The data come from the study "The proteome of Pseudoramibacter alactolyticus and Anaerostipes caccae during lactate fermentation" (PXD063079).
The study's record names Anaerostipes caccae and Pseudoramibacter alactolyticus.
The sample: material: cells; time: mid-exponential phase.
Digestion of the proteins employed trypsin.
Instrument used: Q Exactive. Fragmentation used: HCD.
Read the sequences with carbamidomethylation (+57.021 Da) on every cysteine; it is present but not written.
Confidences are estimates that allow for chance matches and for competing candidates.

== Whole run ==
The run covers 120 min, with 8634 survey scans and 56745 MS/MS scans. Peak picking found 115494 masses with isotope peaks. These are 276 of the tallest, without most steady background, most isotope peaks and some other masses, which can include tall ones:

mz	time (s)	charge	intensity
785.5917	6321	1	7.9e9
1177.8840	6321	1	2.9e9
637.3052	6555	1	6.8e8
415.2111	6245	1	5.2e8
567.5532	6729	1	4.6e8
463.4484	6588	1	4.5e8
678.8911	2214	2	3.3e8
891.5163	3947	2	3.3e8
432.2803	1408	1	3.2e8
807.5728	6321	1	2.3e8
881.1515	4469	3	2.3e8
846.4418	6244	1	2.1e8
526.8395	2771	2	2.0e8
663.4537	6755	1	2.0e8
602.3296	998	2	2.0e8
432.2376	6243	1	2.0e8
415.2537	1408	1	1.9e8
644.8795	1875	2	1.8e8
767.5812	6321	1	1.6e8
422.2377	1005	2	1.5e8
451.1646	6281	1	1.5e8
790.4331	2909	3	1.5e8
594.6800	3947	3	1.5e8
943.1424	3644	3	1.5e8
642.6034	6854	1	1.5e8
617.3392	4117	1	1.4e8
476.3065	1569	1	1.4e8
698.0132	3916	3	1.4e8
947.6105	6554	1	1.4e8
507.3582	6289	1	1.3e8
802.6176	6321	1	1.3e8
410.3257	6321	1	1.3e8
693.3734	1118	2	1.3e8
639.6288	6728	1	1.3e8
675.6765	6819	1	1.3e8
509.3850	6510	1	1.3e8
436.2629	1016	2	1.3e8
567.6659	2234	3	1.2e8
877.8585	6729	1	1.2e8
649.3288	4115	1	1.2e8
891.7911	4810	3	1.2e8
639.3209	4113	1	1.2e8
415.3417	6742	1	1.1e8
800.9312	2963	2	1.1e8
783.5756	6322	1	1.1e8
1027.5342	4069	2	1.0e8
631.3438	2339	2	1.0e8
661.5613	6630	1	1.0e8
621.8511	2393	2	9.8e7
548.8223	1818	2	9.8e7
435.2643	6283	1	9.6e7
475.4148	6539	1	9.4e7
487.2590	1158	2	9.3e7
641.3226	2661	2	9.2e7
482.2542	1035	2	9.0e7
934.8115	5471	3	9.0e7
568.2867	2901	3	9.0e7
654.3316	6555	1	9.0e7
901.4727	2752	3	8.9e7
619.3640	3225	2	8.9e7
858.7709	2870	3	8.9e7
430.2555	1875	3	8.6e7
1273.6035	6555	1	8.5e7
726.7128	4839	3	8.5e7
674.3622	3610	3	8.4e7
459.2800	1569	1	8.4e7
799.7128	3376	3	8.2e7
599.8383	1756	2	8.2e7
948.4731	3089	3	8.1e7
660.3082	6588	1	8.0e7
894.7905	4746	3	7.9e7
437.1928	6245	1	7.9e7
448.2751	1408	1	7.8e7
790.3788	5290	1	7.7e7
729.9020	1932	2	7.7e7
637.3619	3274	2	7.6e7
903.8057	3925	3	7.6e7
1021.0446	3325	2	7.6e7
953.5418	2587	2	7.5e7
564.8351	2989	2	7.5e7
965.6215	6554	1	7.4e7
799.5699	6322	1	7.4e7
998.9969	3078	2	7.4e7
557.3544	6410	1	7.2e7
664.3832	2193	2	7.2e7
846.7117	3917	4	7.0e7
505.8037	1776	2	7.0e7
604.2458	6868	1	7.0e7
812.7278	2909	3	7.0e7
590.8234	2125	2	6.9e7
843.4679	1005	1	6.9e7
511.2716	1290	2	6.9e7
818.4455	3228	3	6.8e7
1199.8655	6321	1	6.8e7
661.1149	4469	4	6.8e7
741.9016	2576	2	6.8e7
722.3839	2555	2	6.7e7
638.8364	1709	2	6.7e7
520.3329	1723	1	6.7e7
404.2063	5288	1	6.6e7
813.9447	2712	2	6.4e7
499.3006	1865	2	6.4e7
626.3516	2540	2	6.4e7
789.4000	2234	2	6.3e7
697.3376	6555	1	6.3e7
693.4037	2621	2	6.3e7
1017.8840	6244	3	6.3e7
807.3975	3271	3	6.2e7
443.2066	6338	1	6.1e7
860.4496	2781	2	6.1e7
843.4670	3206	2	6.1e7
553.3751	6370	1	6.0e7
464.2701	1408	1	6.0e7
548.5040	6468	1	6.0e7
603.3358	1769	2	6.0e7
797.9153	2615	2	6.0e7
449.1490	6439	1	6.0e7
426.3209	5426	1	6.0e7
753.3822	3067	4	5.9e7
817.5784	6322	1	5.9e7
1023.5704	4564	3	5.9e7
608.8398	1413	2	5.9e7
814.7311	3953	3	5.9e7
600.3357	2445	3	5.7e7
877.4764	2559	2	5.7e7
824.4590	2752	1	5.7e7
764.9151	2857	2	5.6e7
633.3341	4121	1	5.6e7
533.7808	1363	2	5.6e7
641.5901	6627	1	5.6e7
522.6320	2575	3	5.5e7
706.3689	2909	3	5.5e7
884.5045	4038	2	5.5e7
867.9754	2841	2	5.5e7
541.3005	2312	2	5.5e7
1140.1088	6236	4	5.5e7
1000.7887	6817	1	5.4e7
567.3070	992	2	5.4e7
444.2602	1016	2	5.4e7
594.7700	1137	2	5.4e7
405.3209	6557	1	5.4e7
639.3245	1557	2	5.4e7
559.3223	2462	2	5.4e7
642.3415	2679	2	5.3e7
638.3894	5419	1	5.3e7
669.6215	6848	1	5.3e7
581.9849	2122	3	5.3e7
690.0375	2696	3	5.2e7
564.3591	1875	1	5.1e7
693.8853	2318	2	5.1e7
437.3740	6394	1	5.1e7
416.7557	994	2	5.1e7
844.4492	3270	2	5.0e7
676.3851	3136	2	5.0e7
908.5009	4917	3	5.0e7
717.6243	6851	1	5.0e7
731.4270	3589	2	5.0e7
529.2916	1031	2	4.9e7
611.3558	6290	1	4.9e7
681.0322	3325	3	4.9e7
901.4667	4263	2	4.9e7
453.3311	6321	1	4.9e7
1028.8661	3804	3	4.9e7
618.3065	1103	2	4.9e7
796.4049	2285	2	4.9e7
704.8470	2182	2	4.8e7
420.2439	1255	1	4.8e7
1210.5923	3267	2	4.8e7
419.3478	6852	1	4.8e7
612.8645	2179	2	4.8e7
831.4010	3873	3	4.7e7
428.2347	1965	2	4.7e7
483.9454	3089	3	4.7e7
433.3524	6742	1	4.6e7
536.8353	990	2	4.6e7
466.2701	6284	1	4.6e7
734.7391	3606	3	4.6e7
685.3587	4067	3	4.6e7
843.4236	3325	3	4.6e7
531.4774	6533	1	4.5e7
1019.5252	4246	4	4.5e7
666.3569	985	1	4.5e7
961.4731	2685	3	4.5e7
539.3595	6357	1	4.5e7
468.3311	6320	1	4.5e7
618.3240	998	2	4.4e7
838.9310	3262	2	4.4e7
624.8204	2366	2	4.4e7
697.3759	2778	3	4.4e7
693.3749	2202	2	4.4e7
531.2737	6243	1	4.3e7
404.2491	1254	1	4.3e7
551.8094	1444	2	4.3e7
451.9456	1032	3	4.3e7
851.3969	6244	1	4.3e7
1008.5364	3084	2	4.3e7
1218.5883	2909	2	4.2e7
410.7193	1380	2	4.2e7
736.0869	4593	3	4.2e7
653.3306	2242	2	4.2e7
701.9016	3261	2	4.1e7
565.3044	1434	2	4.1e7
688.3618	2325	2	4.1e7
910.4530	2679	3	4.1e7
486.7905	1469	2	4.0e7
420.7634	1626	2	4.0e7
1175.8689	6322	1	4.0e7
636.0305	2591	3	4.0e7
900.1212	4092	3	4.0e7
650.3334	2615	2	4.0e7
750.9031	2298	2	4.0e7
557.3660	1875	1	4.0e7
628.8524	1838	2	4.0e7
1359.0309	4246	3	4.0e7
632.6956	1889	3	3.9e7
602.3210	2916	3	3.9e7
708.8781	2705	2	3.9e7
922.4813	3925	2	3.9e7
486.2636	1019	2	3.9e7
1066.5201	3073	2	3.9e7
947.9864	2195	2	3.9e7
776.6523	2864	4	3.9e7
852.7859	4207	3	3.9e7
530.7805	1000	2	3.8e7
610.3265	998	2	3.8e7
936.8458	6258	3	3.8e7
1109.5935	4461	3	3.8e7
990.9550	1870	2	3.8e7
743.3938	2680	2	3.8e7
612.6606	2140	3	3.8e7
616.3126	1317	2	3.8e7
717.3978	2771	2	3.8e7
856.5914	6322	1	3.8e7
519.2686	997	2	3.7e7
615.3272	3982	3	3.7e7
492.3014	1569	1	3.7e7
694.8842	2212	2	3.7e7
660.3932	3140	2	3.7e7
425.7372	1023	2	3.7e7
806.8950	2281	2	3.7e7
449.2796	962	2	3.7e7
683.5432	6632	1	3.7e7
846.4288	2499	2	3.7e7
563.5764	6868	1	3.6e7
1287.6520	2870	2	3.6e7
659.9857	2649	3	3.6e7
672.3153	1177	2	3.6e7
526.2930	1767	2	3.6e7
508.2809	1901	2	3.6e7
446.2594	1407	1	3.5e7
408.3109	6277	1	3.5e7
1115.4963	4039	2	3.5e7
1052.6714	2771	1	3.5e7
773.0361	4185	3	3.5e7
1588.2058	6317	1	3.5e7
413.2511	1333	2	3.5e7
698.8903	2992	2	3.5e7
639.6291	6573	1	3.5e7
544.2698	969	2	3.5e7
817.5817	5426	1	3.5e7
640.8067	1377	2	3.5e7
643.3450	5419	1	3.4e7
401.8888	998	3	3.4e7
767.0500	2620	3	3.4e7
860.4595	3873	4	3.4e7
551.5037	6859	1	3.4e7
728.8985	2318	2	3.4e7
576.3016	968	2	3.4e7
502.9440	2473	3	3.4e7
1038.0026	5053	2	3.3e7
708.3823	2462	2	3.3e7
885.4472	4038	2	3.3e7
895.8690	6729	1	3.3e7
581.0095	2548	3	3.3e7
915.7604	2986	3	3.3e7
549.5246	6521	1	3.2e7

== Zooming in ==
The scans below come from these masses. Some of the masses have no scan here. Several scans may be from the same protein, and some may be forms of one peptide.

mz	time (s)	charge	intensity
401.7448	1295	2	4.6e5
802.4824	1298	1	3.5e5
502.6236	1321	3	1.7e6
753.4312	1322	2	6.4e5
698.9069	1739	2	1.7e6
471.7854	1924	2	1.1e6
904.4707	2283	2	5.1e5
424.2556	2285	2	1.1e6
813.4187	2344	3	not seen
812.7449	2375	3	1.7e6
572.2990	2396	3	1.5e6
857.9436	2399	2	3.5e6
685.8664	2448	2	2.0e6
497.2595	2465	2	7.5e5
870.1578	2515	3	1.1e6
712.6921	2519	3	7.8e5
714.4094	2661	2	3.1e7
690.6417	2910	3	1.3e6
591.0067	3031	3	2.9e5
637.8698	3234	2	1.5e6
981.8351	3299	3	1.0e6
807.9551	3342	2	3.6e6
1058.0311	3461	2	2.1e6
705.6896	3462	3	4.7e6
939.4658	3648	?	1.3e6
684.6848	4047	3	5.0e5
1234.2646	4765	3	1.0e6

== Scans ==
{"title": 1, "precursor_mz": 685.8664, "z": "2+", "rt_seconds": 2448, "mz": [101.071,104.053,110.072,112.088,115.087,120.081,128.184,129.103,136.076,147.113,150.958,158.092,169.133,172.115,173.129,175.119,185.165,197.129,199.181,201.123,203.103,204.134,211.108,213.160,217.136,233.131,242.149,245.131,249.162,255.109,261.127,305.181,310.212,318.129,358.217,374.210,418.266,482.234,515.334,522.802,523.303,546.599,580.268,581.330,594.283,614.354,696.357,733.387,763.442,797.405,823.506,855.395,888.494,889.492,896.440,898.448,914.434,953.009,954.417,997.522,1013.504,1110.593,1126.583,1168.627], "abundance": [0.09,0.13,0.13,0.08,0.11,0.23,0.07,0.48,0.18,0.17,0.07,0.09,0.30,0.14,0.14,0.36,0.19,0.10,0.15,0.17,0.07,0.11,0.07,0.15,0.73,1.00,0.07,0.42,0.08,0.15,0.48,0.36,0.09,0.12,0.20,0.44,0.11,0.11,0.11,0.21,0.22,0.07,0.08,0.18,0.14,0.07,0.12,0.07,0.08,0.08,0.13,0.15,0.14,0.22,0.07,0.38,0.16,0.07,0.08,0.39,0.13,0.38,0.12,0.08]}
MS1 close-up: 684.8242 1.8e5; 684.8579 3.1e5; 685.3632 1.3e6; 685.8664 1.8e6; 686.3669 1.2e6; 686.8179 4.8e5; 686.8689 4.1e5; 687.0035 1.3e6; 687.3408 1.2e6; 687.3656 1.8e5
Interpretation: M[Oxidation]ILVTTDYITGK
Match probability: 0.99
Source protein: UPF0145 protein HMP0721_2405 (HMP0721_2405, E6MK69)
Interpreted peaks:
- immonium M, 104.053
- y1-H2O, 129.103
- immonium Y, 136.076
- y1, 147.113
- b2-CH4SO, 197.129
- y2, 204.134
- a2, 233.131
- b2, 261.127
- y3, 305.181
- b3-CH4SO, 310.212
- internal TTD, 318.129
- b3, 374.210
- y4, 418.266
- y5, 581.330
- y6, 696.357
- y7, 797.405
- y8, 898.448
- y9, 997.522

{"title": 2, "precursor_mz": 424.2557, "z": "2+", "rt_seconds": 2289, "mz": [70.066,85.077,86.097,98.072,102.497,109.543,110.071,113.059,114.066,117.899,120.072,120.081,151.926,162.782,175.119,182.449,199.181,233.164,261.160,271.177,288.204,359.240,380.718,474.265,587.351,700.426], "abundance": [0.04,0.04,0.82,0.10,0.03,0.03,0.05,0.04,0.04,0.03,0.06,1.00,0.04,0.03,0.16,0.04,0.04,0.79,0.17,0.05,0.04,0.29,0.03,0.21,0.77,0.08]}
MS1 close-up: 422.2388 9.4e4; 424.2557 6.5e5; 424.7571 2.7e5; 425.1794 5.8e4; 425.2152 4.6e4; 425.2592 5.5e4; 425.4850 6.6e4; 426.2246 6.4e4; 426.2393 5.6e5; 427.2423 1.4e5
Interpretation: FIIDALR
Match probability: 0.99
Source protein: Beta sliding clamp (dnaN, E6MIM8)
Interpreted peaks:
- immonium L/I, 86.097
- immonium F, 120.081
- y1, 175.119
- a2, 233.164
- b2, 261.160
- y2-NH3, 271.177
- y2, 288.204
- y3, 359.240
- y4, 474.265
- y5, 587.351
- y6, 700.426

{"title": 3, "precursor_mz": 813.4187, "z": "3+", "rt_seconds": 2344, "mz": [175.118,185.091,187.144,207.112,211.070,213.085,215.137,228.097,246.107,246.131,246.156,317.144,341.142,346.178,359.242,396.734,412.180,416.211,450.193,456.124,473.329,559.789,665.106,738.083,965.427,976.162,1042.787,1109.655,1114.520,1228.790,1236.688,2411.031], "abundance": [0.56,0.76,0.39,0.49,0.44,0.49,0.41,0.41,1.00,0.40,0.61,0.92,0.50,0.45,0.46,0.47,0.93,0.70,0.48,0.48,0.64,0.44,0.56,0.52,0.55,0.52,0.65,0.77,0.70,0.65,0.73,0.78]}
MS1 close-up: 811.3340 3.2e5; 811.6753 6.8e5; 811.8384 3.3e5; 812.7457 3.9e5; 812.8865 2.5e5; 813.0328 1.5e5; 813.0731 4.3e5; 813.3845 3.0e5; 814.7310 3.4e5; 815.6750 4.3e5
Interpretation: STGAVSFYGPNGTSTASQHLLIAR via the M+3 peak
Match probability: 0.85
Other possibilities: STGAVSFYGPN[Deamidated]GTSTASQHLLIAR via the M+2 peak (0.05)
Deamidation and a 13C precursor both add about 1 Da.
Source protein: Uncharacterized protein (HMP0721_2413, E6MK77)
Interpreted peaks (first sequence):
- y1, 175.118
- b3-H2O, 228.097
- b3, 246.107
- y2, 246.156
- b4, 317.144
- y3, 359.242
- b5, 416.211
- y10, 1109.655

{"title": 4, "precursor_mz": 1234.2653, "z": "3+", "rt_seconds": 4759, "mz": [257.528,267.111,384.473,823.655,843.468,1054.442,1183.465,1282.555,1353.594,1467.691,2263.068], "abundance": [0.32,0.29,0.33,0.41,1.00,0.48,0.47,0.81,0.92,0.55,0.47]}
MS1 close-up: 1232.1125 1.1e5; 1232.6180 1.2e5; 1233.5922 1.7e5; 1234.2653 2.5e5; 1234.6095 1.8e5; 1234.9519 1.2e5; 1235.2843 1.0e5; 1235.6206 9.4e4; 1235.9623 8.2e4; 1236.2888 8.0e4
Interpretation: IQGIGAGFVPDTLNTDIYDEIIAVENDDAFDTTR via the M+2 peak
Match probability: 0.55
Source protein: Cysteine synthase (cysK, E6MGQ2), if the peptide is right
Interpreted peaks:
- b9, 843.468
- y9, 1054.442
- y10, 1183.465
- y11, 1282.555
- y12, 1353.594

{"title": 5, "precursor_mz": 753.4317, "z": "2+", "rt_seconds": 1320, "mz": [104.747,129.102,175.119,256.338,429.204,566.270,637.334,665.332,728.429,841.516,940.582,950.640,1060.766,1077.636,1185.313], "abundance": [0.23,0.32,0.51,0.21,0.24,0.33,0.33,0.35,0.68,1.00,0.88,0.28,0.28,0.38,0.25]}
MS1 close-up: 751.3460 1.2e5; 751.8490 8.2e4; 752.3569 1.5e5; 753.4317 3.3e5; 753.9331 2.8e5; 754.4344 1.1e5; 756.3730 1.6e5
Interpretation: KGDGAHVIAGNVLVR
Match probability: 0.90
Source protein: Large ribosomal subunit protein bL27 (rpmA, E6MF18)
Interpreted peaks:
- y1, 175.119
- b5, 429.204
- b6, 566.270
- a7, 637.334
- b7, 665.332
- y7, 728.429
- y8, 841.516
- y9, 940.582
- y10, 1077.636

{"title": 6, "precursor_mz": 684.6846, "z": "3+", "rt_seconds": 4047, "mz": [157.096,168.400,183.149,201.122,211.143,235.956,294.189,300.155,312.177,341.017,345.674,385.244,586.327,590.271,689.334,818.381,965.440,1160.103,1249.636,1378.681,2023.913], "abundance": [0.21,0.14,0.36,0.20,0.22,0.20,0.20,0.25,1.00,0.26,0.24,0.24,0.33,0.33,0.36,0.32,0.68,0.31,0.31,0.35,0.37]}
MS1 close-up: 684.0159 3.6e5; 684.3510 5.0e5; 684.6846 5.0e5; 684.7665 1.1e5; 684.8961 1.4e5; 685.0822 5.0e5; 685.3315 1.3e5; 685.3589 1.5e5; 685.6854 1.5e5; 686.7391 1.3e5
Interpretation: TTM[Oxidation]PILEGILFEVYDHR via the M+2 peak
Match probability: 0.80
Other possibilities: TTMP[Oxidation]ILEGILFEVYDHR via the M+2 peak (0.10)
These differ only in where the modification sits.
Source protein: Beta sliding clamp (dnaN, E6MIM8)
Interpreted peaks (first sequence):
- internal LEG, 300.155
- y2, 312.177
- y4, 590.271
- y5, 689.334
- y6, 818.381
- y7, 965.440

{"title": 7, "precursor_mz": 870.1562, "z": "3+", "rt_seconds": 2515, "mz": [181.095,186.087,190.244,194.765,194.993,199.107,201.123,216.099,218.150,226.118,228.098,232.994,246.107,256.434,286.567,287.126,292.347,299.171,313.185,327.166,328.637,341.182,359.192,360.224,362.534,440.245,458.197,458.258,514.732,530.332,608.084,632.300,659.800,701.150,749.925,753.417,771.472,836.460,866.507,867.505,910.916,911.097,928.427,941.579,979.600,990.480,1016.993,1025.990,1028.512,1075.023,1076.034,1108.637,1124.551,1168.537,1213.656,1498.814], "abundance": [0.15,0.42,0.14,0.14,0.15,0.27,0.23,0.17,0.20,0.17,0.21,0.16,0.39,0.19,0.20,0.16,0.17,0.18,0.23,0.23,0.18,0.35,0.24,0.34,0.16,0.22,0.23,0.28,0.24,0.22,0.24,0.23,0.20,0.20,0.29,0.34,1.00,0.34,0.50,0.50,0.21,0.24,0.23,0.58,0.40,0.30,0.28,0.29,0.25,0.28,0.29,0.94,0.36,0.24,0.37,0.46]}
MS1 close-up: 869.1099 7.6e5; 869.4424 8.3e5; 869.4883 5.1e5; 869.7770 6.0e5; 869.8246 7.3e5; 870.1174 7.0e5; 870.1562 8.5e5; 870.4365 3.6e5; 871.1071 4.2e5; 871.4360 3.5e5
Interpretation: GQLKPGATIIEPTSGNTGIGLAAVAAAK via the M+2 peak
Match probability: 0.90
Source protein: Cysteine synthase (cysK, E6MGQ2)
Interpreted peaks:
- b2, 186.087
- y2-NH3, 201.123
- y2, 218.150
- internal PGA, 226.118
- internal TSG-H2O, 228.098
- internal TSG, 246.107
- b3, 299.171
- internal GLAA, 313.185
- internal PGAT, 327.166
- y4, 360.224
- y6, 530.332
- y17(2+), 749.925
- b8, 753.417
- y9, 771.472
- b9, 866.507
- b9 iso1, 867.505
- y11, 941.579
- b10, 979.600
- b11, 1108.637
- y17, 1498.814

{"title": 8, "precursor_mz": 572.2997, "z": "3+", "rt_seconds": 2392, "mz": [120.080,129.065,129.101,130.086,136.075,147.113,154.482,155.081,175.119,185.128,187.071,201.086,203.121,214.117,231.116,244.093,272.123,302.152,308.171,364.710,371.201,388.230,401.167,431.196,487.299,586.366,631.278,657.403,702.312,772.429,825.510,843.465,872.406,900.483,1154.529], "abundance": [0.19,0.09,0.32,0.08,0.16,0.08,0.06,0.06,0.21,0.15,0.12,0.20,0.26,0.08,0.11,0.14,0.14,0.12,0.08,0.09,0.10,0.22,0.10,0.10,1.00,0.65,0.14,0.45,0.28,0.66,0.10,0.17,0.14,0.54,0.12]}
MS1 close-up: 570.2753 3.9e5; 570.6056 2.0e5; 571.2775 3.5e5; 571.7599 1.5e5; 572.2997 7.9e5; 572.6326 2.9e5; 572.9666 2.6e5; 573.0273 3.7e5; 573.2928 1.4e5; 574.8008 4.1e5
Interpretation: MVAEAEALGADAVVNVR
Match probability: 0.99
Source protein: UPF0145 protein HMP0721_2405 (HMP0721_2405, E6MK69)
Interpreted peaks:
- internal GA, 129.065
- y1, 175.119
- internal AL, 185.128
- internal AD, 187.071
- internal AE, 201.086
- a2, 203.121
- internal VN, 214.117
- b2, 231.116
- internal GAD, 244.093
- internal AEA, 272.123
- b3, 302.152
- y3-NH3, 371.201
- y3, 388.230
- internal AEAE, 401.167
- b4, 431.196
- y4, 487.299
- y5, 586.366
- b6, 631.278
- y6, 657.403
- b7, 702.312
- y7, 772.429
- y8, 843.465
- y9, 900.483

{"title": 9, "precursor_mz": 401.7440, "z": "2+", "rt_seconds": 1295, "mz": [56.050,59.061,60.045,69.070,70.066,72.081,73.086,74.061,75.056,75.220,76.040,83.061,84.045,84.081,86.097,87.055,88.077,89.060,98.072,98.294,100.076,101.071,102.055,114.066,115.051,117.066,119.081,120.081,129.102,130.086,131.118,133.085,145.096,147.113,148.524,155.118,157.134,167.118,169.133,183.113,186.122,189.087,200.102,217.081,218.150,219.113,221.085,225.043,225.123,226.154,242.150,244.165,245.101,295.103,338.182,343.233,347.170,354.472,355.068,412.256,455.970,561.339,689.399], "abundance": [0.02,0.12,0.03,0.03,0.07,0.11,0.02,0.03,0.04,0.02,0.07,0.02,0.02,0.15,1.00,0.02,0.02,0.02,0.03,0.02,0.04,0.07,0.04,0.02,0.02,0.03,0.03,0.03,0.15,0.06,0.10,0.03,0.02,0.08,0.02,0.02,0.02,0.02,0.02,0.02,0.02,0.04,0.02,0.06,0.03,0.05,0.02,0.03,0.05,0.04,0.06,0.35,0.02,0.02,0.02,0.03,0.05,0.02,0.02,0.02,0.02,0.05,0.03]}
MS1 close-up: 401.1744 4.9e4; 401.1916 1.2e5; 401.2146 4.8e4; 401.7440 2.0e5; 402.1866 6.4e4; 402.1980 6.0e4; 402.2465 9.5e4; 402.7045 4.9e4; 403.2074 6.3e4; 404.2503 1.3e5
Interpretation: IQAFVPK
Match probability: 0.95
Source protein: Uncharacterized protein (HMP0721_2413, E6MK77)
Interpreted peaks:
- immonium P, 70.066
- immonium V, 72.081
- immonium V iso1, 73.086
- immonium Q-NH3, 84.045
- immonium K-NH3, 84.081
- immonium L/I, 86.097
- immonium Q, 101.071
- immonium F, 120.081
- y1-H2O, 129.102
- y1-NH3, 130.086
- y1, 147.113
- internal QA, 200.102
- internal AF, 219.113
- b2-NH3, 225.123
- y2-H2O, 226.154
- b2, 242.150
- y2, 244.165
- y3, 343.233
- internal QAF, 347.170
- y5, 561.339
- y6, 689.399

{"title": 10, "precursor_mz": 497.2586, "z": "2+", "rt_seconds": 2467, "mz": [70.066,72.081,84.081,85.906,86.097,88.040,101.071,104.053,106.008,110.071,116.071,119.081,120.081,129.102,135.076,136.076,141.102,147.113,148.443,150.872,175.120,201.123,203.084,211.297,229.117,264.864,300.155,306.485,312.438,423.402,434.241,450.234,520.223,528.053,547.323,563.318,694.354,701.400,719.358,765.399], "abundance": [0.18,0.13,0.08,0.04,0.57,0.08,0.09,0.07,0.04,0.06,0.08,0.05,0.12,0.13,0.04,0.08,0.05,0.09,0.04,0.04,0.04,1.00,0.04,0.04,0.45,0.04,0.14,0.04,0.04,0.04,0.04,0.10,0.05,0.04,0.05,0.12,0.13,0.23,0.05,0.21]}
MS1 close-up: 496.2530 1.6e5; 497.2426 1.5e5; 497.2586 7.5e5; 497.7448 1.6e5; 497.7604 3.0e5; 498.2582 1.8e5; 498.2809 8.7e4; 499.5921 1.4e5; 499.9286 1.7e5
Interpretation: DLAMLGM[Oxidation]VK
Match probability: 0.65
Other possibilities: DLAM[Oxidation]LGMVK (0.30)
These differ only in where the modification sits.
Source protein: UPF0145 protein HMP0721_2405 (HMP0721_2405, E6MK69)
Interpreted peaks (first sequence):
- immonium V, 72.081
- immonium K-NH3, 84.081
- immonium L/I, 86.097
- a1, 88.040
- immonium M, 104.053
- y1-H2O, 129.102
- y1, 147.113
- a2, 201.123
- internal AM, 203.084
- b2, 229.117
- b3, 300.155
- y4, 450.234
- y5, 563.318
- y6, 694.354
- y7-CH4SO, 701.400
- y7, 765.399

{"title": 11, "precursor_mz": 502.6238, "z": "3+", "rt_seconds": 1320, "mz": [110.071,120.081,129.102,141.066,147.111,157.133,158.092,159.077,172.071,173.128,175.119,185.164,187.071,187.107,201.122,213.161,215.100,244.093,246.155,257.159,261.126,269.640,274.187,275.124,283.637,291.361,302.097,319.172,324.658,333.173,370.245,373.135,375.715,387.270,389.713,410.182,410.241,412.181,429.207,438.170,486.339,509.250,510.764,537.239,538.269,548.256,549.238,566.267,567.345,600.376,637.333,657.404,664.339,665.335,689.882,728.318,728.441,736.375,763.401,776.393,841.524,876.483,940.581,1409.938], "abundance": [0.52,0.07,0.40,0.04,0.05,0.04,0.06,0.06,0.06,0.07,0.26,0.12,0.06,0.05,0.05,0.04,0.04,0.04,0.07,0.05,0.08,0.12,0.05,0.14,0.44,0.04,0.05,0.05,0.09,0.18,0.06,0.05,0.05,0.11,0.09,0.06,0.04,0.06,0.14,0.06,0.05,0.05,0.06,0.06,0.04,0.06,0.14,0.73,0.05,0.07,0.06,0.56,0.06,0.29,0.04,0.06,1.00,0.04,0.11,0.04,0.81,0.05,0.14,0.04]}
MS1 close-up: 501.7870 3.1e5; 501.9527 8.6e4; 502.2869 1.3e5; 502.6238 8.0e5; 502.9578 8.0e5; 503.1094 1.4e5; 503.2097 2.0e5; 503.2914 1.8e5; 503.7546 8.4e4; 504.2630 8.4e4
The same neutral mass as scan 5, in a different charge state and at about the same time. The peaks in common include scan 5's b5, b6, b7, y1, y7 and y8.
Interpretation: KGDGAHVIAGNVLVR
Match probability: 0.99
Source protein: Large ribosomal subunit protein bL27 (rpmA, E6MF18)
Interpreted peaks:
- immonium H, 110.071
- y1-NH3, 158.092
- internal GN, 172.071
- y1, 175.119
- internal VI-CO, 185.164
- internal VI, 213.161
- internal DGA, 244.093
- y2-NH3, 257.159
- y2, 274.187
- b6-NH3(2+), 275.124
- b6(2+), 283.637
- b7-NH3(2+), 324.658
- b7(2+), 333.173
- y3-NH3, 370.245
- y3, 387.270
- b8(2+), 389.713
- b5-NH3, 412.181
- b5, 429.207
- y4, 486.339
- b11(2+), 510.764
- a6, 538.269
- b6-H2O, 548.256
- b6-NH3, 549.238
- b6, 566.267
- y5, 600.376
- y6, 657.404
- b7, 665.335
- y7, 728.441
- y8, 841.524

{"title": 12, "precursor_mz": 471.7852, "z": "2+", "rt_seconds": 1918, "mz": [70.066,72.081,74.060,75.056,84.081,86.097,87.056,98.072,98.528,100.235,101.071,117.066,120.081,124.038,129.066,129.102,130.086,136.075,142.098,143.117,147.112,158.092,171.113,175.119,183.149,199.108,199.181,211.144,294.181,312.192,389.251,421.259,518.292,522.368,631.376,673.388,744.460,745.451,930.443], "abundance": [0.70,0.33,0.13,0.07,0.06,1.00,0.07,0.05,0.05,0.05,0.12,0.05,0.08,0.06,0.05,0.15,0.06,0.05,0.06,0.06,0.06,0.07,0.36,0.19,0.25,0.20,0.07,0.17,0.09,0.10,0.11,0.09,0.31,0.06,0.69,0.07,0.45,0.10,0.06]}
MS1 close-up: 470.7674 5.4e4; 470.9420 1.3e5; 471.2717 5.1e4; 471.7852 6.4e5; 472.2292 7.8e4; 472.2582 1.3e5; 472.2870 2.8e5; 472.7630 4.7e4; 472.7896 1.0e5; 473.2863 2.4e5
Interpretation: TPLLELTR
Match probability: 0.99
Source protein: Cysteine synthase (cysK, E6MGQ2)
Interpreted peaks:
- immonium P, 70.066
- a1, 74.060
- immonium L/I, 86.097
- y1-NH3, 158.092
- a2, 171.113
- y1, 175.119
- internal PL-CO, 183.149
- b2, 199.108
- internal PL, 211.144
- b3-H2O, 294.181
- b3, 312.192
- y3, 389.251
- y7(2+), 421.259
- y4, 518.292
- y5, 631.376
- y6, 744.460

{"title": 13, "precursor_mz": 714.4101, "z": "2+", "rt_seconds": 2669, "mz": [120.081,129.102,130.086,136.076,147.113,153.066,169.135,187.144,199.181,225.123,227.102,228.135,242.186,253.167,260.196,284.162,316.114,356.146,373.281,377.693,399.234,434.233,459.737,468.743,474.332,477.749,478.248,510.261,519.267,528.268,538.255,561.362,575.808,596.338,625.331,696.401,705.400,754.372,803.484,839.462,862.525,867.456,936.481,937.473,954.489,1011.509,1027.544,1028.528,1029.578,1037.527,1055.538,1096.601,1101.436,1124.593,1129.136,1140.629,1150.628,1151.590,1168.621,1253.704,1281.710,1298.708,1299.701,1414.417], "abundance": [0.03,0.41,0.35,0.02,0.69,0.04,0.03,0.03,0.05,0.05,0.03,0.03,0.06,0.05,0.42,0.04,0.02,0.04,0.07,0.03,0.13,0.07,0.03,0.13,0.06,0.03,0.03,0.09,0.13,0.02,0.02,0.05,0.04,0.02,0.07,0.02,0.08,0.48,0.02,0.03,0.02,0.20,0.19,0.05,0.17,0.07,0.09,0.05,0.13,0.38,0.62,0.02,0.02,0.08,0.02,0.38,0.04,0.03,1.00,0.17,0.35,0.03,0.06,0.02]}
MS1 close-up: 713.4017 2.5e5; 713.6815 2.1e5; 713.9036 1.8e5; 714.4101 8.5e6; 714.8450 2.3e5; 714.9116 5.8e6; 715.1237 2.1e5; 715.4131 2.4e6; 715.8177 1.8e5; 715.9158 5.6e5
Interpretation: unassigned

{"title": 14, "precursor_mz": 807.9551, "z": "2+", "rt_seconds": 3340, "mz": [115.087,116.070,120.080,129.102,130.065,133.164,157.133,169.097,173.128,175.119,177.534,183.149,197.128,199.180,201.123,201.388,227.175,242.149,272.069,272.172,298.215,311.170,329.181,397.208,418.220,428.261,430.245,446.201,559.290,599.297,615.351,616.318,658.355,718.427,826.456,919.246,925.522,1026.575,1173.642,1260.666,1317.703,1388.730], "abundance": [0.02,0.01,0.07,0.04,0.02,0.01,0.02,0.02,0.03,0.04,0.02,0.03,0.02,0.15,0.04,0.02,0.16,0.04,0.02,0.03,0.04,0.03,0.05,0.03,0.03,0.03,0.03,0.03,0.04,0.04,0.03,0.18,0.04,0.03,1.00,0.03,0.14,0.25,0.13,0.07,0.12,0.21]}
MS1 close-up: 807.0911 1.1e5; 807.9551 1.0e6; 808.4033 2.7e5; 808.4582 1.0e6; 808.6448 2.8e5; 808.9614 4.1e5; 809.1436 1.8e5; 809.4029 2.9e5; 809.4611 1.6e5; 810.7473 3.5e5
Interpretation: ILAGSFTVPIPTGWR
Match probability: 0.99
Source protein: Uncharacterized protein (HMP0721_2413, E6MK77)
Interpreted peaks:
- immonium F, 120.080
- internal TV-CO, 173.128
- y1, 175.119
- internal VP, 197.128
- a2, 199.180
- internal TV, 201.123
- b2, 227.175
- internal LAG, 242.149
- b3, 298.215
- internal LAGS, 329.181
- y3, 418.220
- y5-NH3, 599.297
- y5, 616.318
- y7, 826.456
- y8, 925.522
- y9, 1026.575
- y10, 1173.642
- y11, 1260.666
- y12, 1317.703
- y13, 1388.730

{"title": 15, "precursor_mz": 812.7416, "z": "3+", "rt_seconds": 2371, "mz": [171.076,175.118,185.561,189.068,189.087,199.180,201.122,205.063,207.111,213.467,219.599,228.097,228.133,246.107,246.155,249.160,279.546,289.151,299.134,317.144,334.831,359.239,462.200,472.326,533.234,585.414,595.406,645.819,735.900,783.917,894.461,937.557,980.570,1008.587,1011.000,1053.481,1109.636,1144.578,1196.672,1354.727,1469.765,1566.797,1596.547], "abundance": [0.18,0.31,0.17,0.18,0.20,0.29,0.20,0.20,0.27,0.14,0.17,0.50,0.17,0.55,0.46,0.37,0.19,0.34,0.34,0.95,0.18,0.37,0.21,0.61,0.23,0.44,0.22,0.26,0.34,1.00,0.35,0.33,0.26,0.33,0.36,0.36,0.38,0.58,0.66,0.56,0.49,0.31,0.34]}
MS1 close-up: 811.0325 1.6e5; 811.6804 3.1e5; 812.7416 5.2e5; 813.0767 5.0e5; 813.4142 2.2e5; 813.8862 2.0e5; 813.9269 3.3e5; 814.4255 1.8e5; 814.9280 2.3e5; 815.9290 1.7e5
Interpretation: STGAVSFYGPN[Deamidated]GTSTASQHLLIAR
Match probability: 0.98
Source protein: Uncharacterized protein (HMP0721_2413, E6MK77)
Interpreted peaks:
- b2-H2O, 171.076
- y1, 175.118
- b2, 189.087
- b3-H2O, 228.097
- internal GAV, 228.133
- b3, 246.107
- y2, 246.155
- a4, 289.151
- b4-H2O, 299.134
- b4, 317.144
- y3, 359.239
- y4, 472.326
- y5, 585.414
- y15(2+), 783.917
- y8, 937.557
- y9, 1008.587
- y19(2+), 1011.000
- y10, 1109.636
- y11, 1196.672
- y13, 1354.727
- y14, 1469.765

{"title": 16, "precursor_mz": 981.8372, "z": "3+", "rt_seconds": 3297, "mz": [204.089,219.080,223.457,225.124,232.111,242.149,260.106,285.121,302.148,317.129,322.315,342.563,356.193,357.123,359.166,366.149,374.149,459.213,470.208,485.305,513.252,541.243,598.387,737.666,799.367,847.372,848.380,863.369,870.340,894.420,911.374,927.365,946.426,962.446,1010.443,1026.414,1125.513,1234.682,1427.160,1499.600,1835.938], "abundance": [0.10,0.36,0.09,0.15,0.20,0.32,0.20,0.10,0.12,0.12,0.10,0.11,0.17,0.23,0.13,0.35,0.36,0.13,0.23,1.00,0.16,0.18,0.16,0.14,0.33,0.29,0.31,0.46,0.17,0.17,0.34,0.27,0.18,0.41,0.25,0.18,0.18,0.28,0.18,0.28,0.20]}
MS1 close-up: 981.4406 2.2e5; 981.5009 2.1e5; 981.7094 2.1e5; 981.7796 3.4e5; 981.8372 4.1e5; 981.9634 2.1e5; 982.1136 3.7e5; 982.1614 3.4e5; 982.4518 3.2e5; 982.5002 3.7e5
Interpretation: M[Oxidation]AFGIDELTLSSNAEIGDVHEVIPIQK via the M+1 peak
Match probability: 0.60
Source protein: Beta sliding clamp (dnaN, E6MIM8), if the peptide is right
Interpreted peaks:
- b2, 219.080
- b3-CH4SO, 302.148
- b3, 366.149
- y4, 485.305
- y5, 598.387
- y11, 1234.682
- y17, 1835.938

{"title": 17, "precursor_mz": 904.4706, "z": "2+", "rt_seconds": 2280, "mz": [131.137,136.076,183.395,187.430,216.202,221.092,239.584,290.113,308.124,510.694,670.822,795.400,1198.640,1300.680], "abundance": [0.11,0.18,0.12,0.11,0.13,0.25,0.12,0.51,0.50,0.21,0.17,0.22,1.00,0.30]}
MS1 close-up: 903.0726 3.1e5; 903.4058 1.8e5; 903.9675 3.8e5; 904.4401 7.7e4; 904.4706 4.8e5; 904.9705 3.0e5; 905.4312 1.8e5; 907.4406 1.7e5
Interpretation: YGSLSTPNLNAAVDTVGK via the M+1 peak
Match probability: 0.60
Source protein: Uncharacterized protein (HMP0721_2413, E6MK77), if the peptide is right
Interpreted peaks:
- immonium Y, 136.076
- b2, 221.092
- b3-H2O, 290.113
- b3, 308.124
- y12, 1198.640

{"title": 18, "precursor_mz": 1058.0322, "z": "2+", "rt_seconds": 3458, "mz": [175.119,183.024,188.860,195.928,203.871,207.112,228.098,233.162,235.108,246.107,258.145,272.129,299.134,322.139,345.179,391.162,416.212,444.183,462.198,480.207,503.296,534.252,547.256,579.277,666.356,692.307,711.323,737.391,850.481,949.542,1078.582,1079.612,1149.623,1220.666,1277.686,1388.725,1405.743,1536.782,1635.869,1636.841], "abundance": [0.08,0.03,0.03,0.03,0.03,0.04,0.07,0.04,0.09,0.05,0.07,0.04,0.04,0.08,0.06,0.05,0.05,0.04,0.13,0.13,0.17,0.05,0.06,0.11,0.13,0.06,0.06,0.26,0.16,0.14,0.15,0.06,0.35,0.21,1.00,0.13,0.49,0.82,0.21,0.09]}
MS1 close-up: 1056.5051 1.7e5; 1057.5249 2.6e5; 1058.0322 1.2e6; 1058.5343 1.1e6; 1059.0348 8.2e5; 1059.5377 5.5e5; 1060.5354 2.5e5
Interpretation: YASSAVMQGAAEVIAYGTAVR
Match probability: 0.99
Source protein: UPF0145 protein HMP0721_2405 (HMP0721_2405, E6MK69)
Interpreted peaks:
- y1, 175.119
- a2, 207.112
- internal ASS-H2O, 228.098
- b2, 235.108
- internal ASS, 246.107
- internal SAV, 258.145
- b3, 322.139
- internal SSAV, 345.179
- b4-H2O, 391.162
- b5-H2O, 462.198
- b5, 480.207
- y5, 503.296
- b6, 579.277
- y6, 666.356
- b7-H2O, 692.307
- y7, 737.391
- y8, 850.481
- y9, 949.542
- y10, 1078.582
- y11, 1149.623
- y12, 1220.666
- y13, 1277.686
- y14-NH3, 1388.725
- y14, 1405.743
- y15, 1536.782
- y16, 1635.869

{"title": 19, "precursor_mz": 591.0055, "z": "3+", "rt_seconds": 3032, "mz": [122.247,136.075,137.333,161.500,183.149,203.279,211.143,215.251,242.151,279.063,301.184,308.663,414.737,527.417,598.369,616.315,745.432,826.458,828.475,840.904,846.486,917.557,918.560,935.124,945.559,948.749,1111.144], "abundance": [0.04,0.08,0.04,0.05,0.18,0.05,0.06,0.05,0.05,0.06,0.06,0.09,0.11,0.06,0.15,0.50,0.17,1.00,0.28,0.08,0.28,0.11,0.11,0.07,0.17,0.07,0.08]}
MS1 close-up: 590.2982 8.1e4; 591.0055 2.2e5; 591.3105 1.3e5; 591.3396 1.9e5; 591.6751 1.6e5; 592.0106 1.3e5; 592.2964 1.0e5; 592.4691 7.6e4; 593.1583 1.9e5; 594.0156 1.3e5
Interpretation: RILAGSFTVPIPTGWR
Match probability: 0.90
Source protein: Uncharacterized protein (HMP0721_2413, E6MK77)
Interpreted peaks:
- internal PI-CO, 183.149
- internal PI, 211.143
- internal LAG, 242.151
- y5(2+), 308.663
- b8-H2O(2+), 414.737
- b6, 598.369
- y5, 616.315
- b7, 745.432
- y7, 826.458
- b8-H2O, 828.475
- b8, 846.486
- a9, 917.557
- a9 iso1, 918.560
- b9, 945.559

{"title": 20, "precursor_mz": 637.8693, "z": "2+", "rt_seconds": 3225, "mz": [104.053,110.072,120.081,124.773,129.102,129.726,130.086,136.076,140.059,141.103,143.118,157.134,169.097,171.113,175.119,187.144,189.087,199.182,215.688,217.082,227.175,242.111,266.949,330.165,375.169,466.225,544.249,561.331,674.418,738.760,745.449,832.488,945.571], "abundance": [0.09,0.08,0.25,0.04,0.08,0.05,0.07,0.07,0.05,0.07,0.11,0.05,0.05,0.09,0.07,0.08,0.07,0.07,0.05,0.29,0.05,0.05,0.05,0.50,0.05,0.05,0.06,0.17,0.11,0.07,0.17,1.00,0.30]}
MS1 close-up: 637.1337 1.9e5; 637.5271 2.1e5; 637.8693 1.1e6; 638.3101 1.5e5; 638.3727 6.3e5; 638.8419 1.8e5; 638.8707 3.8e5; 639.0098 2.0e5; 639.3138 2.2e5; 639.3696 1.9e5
Interpretation: TDLISALSLVSR
Match probability: 0.99
Source protein: Beta sliding clamp (dnaN, E6MIM8)
Interpreted peaks:
- y1, 175.119
- a2, 189.087
- internal LI-CO, 199.182
- b2, 217.082
- internal LI, 227.175
- b3, 330.165
- y5, 561.331
- y6, 674.418
- y7, 745.449
- y8, 832.488
- y9, 945.571

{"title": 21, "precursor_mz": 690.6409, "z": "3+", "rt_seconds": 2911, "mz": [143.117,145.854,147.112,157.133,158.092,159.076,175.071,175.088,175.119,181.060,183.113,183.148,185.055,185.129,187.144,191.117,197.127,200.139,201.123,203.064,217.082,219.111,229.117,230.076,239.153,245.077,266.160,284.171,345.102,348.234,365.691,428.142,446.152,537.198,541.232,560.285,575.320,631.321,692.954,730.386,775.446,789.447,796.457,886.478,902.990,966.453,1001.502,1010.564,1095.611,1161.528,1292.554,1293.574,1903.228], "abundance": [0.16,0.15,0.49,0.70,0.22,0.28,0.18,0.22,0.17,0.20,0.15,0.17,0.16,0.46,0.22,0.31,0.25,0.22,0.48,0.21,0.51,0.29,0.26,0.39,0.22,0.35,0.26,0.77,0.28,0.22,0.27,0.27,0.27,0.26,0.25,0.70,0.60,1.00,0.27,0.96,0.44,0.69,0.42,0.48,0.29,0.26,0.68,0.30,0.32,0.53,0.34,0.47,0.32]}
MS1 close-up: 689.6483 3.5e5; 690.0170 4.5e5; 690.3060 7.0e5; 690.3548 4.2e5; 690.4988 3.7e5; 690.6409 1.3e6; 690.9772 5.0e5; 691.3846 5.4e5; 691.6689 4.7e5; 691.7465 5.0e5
Interpretation: GGDDTLFAMCDGVVAFEHK via the M+1 peak
Match probability: 0.99
Source protein: Large ribosomal subunit protein bL27 (rpmA, E6MF18)
Interpreted peaks:
- y1, 147.112
- b3, 230.076
- y2-H2O, 266.160
- y2, 284.171
- b4, 345.102
- y6(2+), 365.691
- b5-H2O, 428.142
- b5, 446.152
- b6-H2O, 541.232
- y4, 560.285
- y5, 631.321
- y6, 730.386
- y8, 886.478
- y9, 1001.502
- y10, 1161.528
- y11, 1292.554

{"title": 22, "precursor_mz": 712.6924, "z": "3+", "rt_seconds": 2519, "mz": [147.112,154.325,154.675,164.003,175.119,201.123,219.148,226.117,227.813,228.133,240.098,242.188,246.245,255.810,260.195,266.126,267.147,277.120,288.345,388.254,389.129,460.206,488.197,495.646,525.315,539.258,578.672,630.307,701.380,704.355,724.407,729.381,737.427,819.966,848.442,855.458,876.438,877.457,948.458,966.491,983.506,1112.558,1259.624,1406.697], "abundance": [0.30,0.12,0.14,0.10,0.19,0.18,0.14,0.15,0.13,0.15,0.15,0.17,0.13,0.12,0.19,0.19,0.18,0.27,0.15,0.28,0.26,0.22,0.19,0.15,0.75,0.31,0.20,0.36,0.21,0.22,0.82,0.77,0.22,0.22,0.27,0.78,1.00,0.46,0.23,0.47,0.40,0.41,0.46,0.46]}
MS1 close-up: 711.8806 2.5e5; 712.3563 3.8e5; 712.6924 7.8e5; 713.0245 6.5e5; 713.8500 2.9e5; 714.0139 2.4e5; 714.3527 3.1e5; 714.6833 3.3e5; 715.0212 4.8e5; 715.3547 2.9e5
Interpretation: KLSGEDVFFEQMAQHQLK via the M+1 peak
Match probability: 0.99
Source protein: Beta sliding clamp (dnaN, E6MIM8)
Interpreted peaks:
- y1, 147.112
- internal LS, 201.123
- b2, 242.188
- y2, 260.195
- internal QH, 266.126
- internal FE, 277.120
- y3, 388.254
- internal SGED, 389.129
- y4, 525.315
- b6, 630.307
- a7, 701.380
- y6, 724.407
- b7, 729.381
- y7, 855.458
- b8, 876.438
- y8-NH3, 966.491
- y8, 983.506
- y9, 1112.558
- y10, 1259.624
- y11, 1406.697

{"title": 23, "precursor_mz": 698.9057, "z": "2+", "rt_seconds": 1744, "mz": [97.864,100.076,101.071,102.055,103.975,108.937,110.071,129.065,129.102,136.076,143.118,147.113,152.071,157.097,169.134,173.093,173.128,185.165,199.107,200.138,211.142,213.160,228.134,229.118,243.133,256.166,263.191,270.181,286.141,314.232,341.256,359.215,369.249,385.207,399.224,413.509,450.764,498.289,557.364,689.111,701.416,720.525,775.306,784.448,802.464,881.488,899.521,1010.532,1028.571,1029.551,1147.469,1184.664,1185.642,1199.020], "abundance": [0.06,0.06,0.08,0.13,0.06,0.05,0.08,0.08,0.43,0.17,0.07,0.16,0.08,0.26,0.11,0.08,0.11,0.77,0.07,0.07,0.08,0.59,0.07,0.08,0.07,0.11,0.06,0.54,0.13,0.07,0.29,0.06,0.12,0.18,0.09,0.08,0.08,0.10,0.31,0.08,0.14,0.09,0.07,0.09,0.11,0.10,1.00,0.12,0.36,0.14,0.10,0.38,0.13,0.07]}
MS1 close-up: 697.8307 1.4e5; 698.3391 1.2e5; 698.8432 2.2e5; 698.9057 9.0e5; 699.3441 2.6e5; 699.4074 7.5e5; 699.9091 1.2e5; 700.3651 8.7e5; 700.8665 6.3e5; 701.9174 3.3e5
Interpretation: IVGVEPTGSPVLTK
Match probability: 0.99
Source protein: Cysteine synthase (cysK, E6MGQ2)
Interpreted peaks:
- immonium E, 102.055
- y1-H2O, 129.102
- y1, 147.113
- internal VG, 157.097
- a2, 185.165
- internal PT, 199.107
- b2, 213.160
- internal VE, 229.118
- internal VGV, 256.166
- b3, 270.181
- internal GVE, 286.141
- a4, 341.256
- b4, 369.249
- internal VGVE, 385.207
- b5, 498.289
- y5, 557.364
- y7, 701.416
- y8-H2O, 784.448
- y8, 802.464
- y9, 899.521
- y10-H2O, 1010.532
- y10, 1028.571
- y12, 1184.664

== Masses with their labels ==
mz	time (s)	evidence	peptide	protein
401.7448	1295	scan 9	IQAFVPK	Uncharacterized protein (E6MK77)
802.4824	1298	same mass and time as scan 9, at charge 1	IQAFVPK	Uncharacterized protein (E6MK77)
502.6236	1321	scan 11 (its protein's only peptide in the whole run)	KGDGAHVIAGNVLVR	rpmA (rests on one peptide)
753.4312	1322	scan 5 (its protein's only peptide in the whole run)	KGDGAHVIAGNVLVR	rpmA (rests on one peptide)
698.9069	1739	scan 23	IVGVEPTGSPVLTK	cysK
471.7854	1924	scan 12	TPLLELTR	cysK
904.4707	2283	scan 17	YGSLSTPNLNAAVDTVGK via the M+1 peak (uncertain)	Uncharacterized protein (E6MK77), if the peptide is right
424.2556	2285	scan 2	FIIDALR	dnaN
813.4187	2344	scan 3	STGAVSFYGPNGTSTASQHLLIAR via the M+3 peak	Uncharacterized protein (E6MK77)
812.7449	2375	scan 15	STGAVSFYGPN[Deamidated]GTSTASQHLLIAR	Uncharacterized protein (E6MK77)
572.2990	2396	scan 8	MVAEAEALGADAVVNVR	UPF0145 protein HMP0721_2405 (E6MK69)
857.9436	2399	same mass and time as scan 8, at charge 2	MVAEAEALGADAVVNVR	UPF0145 protein HMP0721_2405 (E6MK69)
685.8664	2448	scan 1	M[Oxidation]ILVTTDYITGK	UPF0145 protein HMP0721_2405 (E6MK69)
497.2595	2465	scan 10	DLAMLGM[Oxidation]VK (site uncertain)	UPF0145 protein HMP0721_2405 (E6MK69)
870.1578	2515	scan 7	GQLKPGATIIEPTSGNTGIGLAAVAAAK via the M+2 peak	cysK
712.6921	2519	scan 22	KLSGEDVFFEQMAQHQLK via the M+1 peak	dnaN
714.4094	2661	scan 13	unknown	-
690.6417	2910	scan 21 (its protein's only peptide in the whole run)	GGDDTLFAMCDGVVAFEHK via the M+1 peak	rpmA (rests on one peptide)
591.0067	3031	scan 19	RILAGSFTVPIPTGWR	Uncharacterized protein (E6MK77)
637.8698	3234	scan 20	TDLISALSLVSR	dnaN
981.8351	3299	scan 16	M[Oxidation]AFGIDELTLSSNAEIGDVHEVIPIQK via the M+1 peak (uncertain)	dnaN, if the peptide is right
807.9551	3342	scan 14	ILAGSFTVPIPTGWR	Uncharacterized protein (E6MK77)
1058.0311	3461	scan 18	YASSAVMQGAAEVIAYGTAVR	UPF0145 protein HMP0721_2405 (E6MK69)
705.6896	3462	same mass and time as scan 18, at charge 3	YASSAVMQGAAEVIAYGTAVR	UPF0145 protein HMP0721_2405 (E6MK69)
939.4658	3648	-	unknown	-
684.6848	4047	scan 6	TTM[Oxidation]PILEGILFEVYDHR via the M+2 peak (site uncertain)	dnaN
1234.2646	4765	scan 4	IQGIGAGFVPDTLNTDIYDEIIAVENDDAFDTTR via the M+2 peak (uncertain)	cysK, if the peptide is right

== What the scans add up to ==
- Scans 1, 8, 10 and 18: 4 peptides of UPF0145 protein HMP0721_2405 (HMP0721_2405, E6MK69). These scans cover residues 1-21 and 64-101 of its 104 residues.
- Scans 2, 6, 20 and 22: 4 peptides of Beta sliding clamp (dnaN, E6MIM8). These scans cover residues 8-19, 25-41, 80-97 and 323-329 of its 369 residues. Scan 16 may belong here too.
- Scans 3, 9, 14, 15 and 19: 4 peptides of Uncharacterized protein (HMP0721_2413, E6MK77). These scans cover residues 61-67, 229-244 and 250-273 of its 376 residues. Scan 17 may belong here too.
- Scans 5, 11 and 21: 2 peptides of Large ribosomal subunit protein bL27 (rpmA, E6MF18). These scans cover residues 33-47 and 62-80 of its 96 residues.
- Scans 7, 12 and 23: 3 peptides of Cysteine synthase (cysK, E6MGQ2). These scans cover residues 15-22, 62-89 and 202-215 of its 306 residues. Scan 4 may belong here too.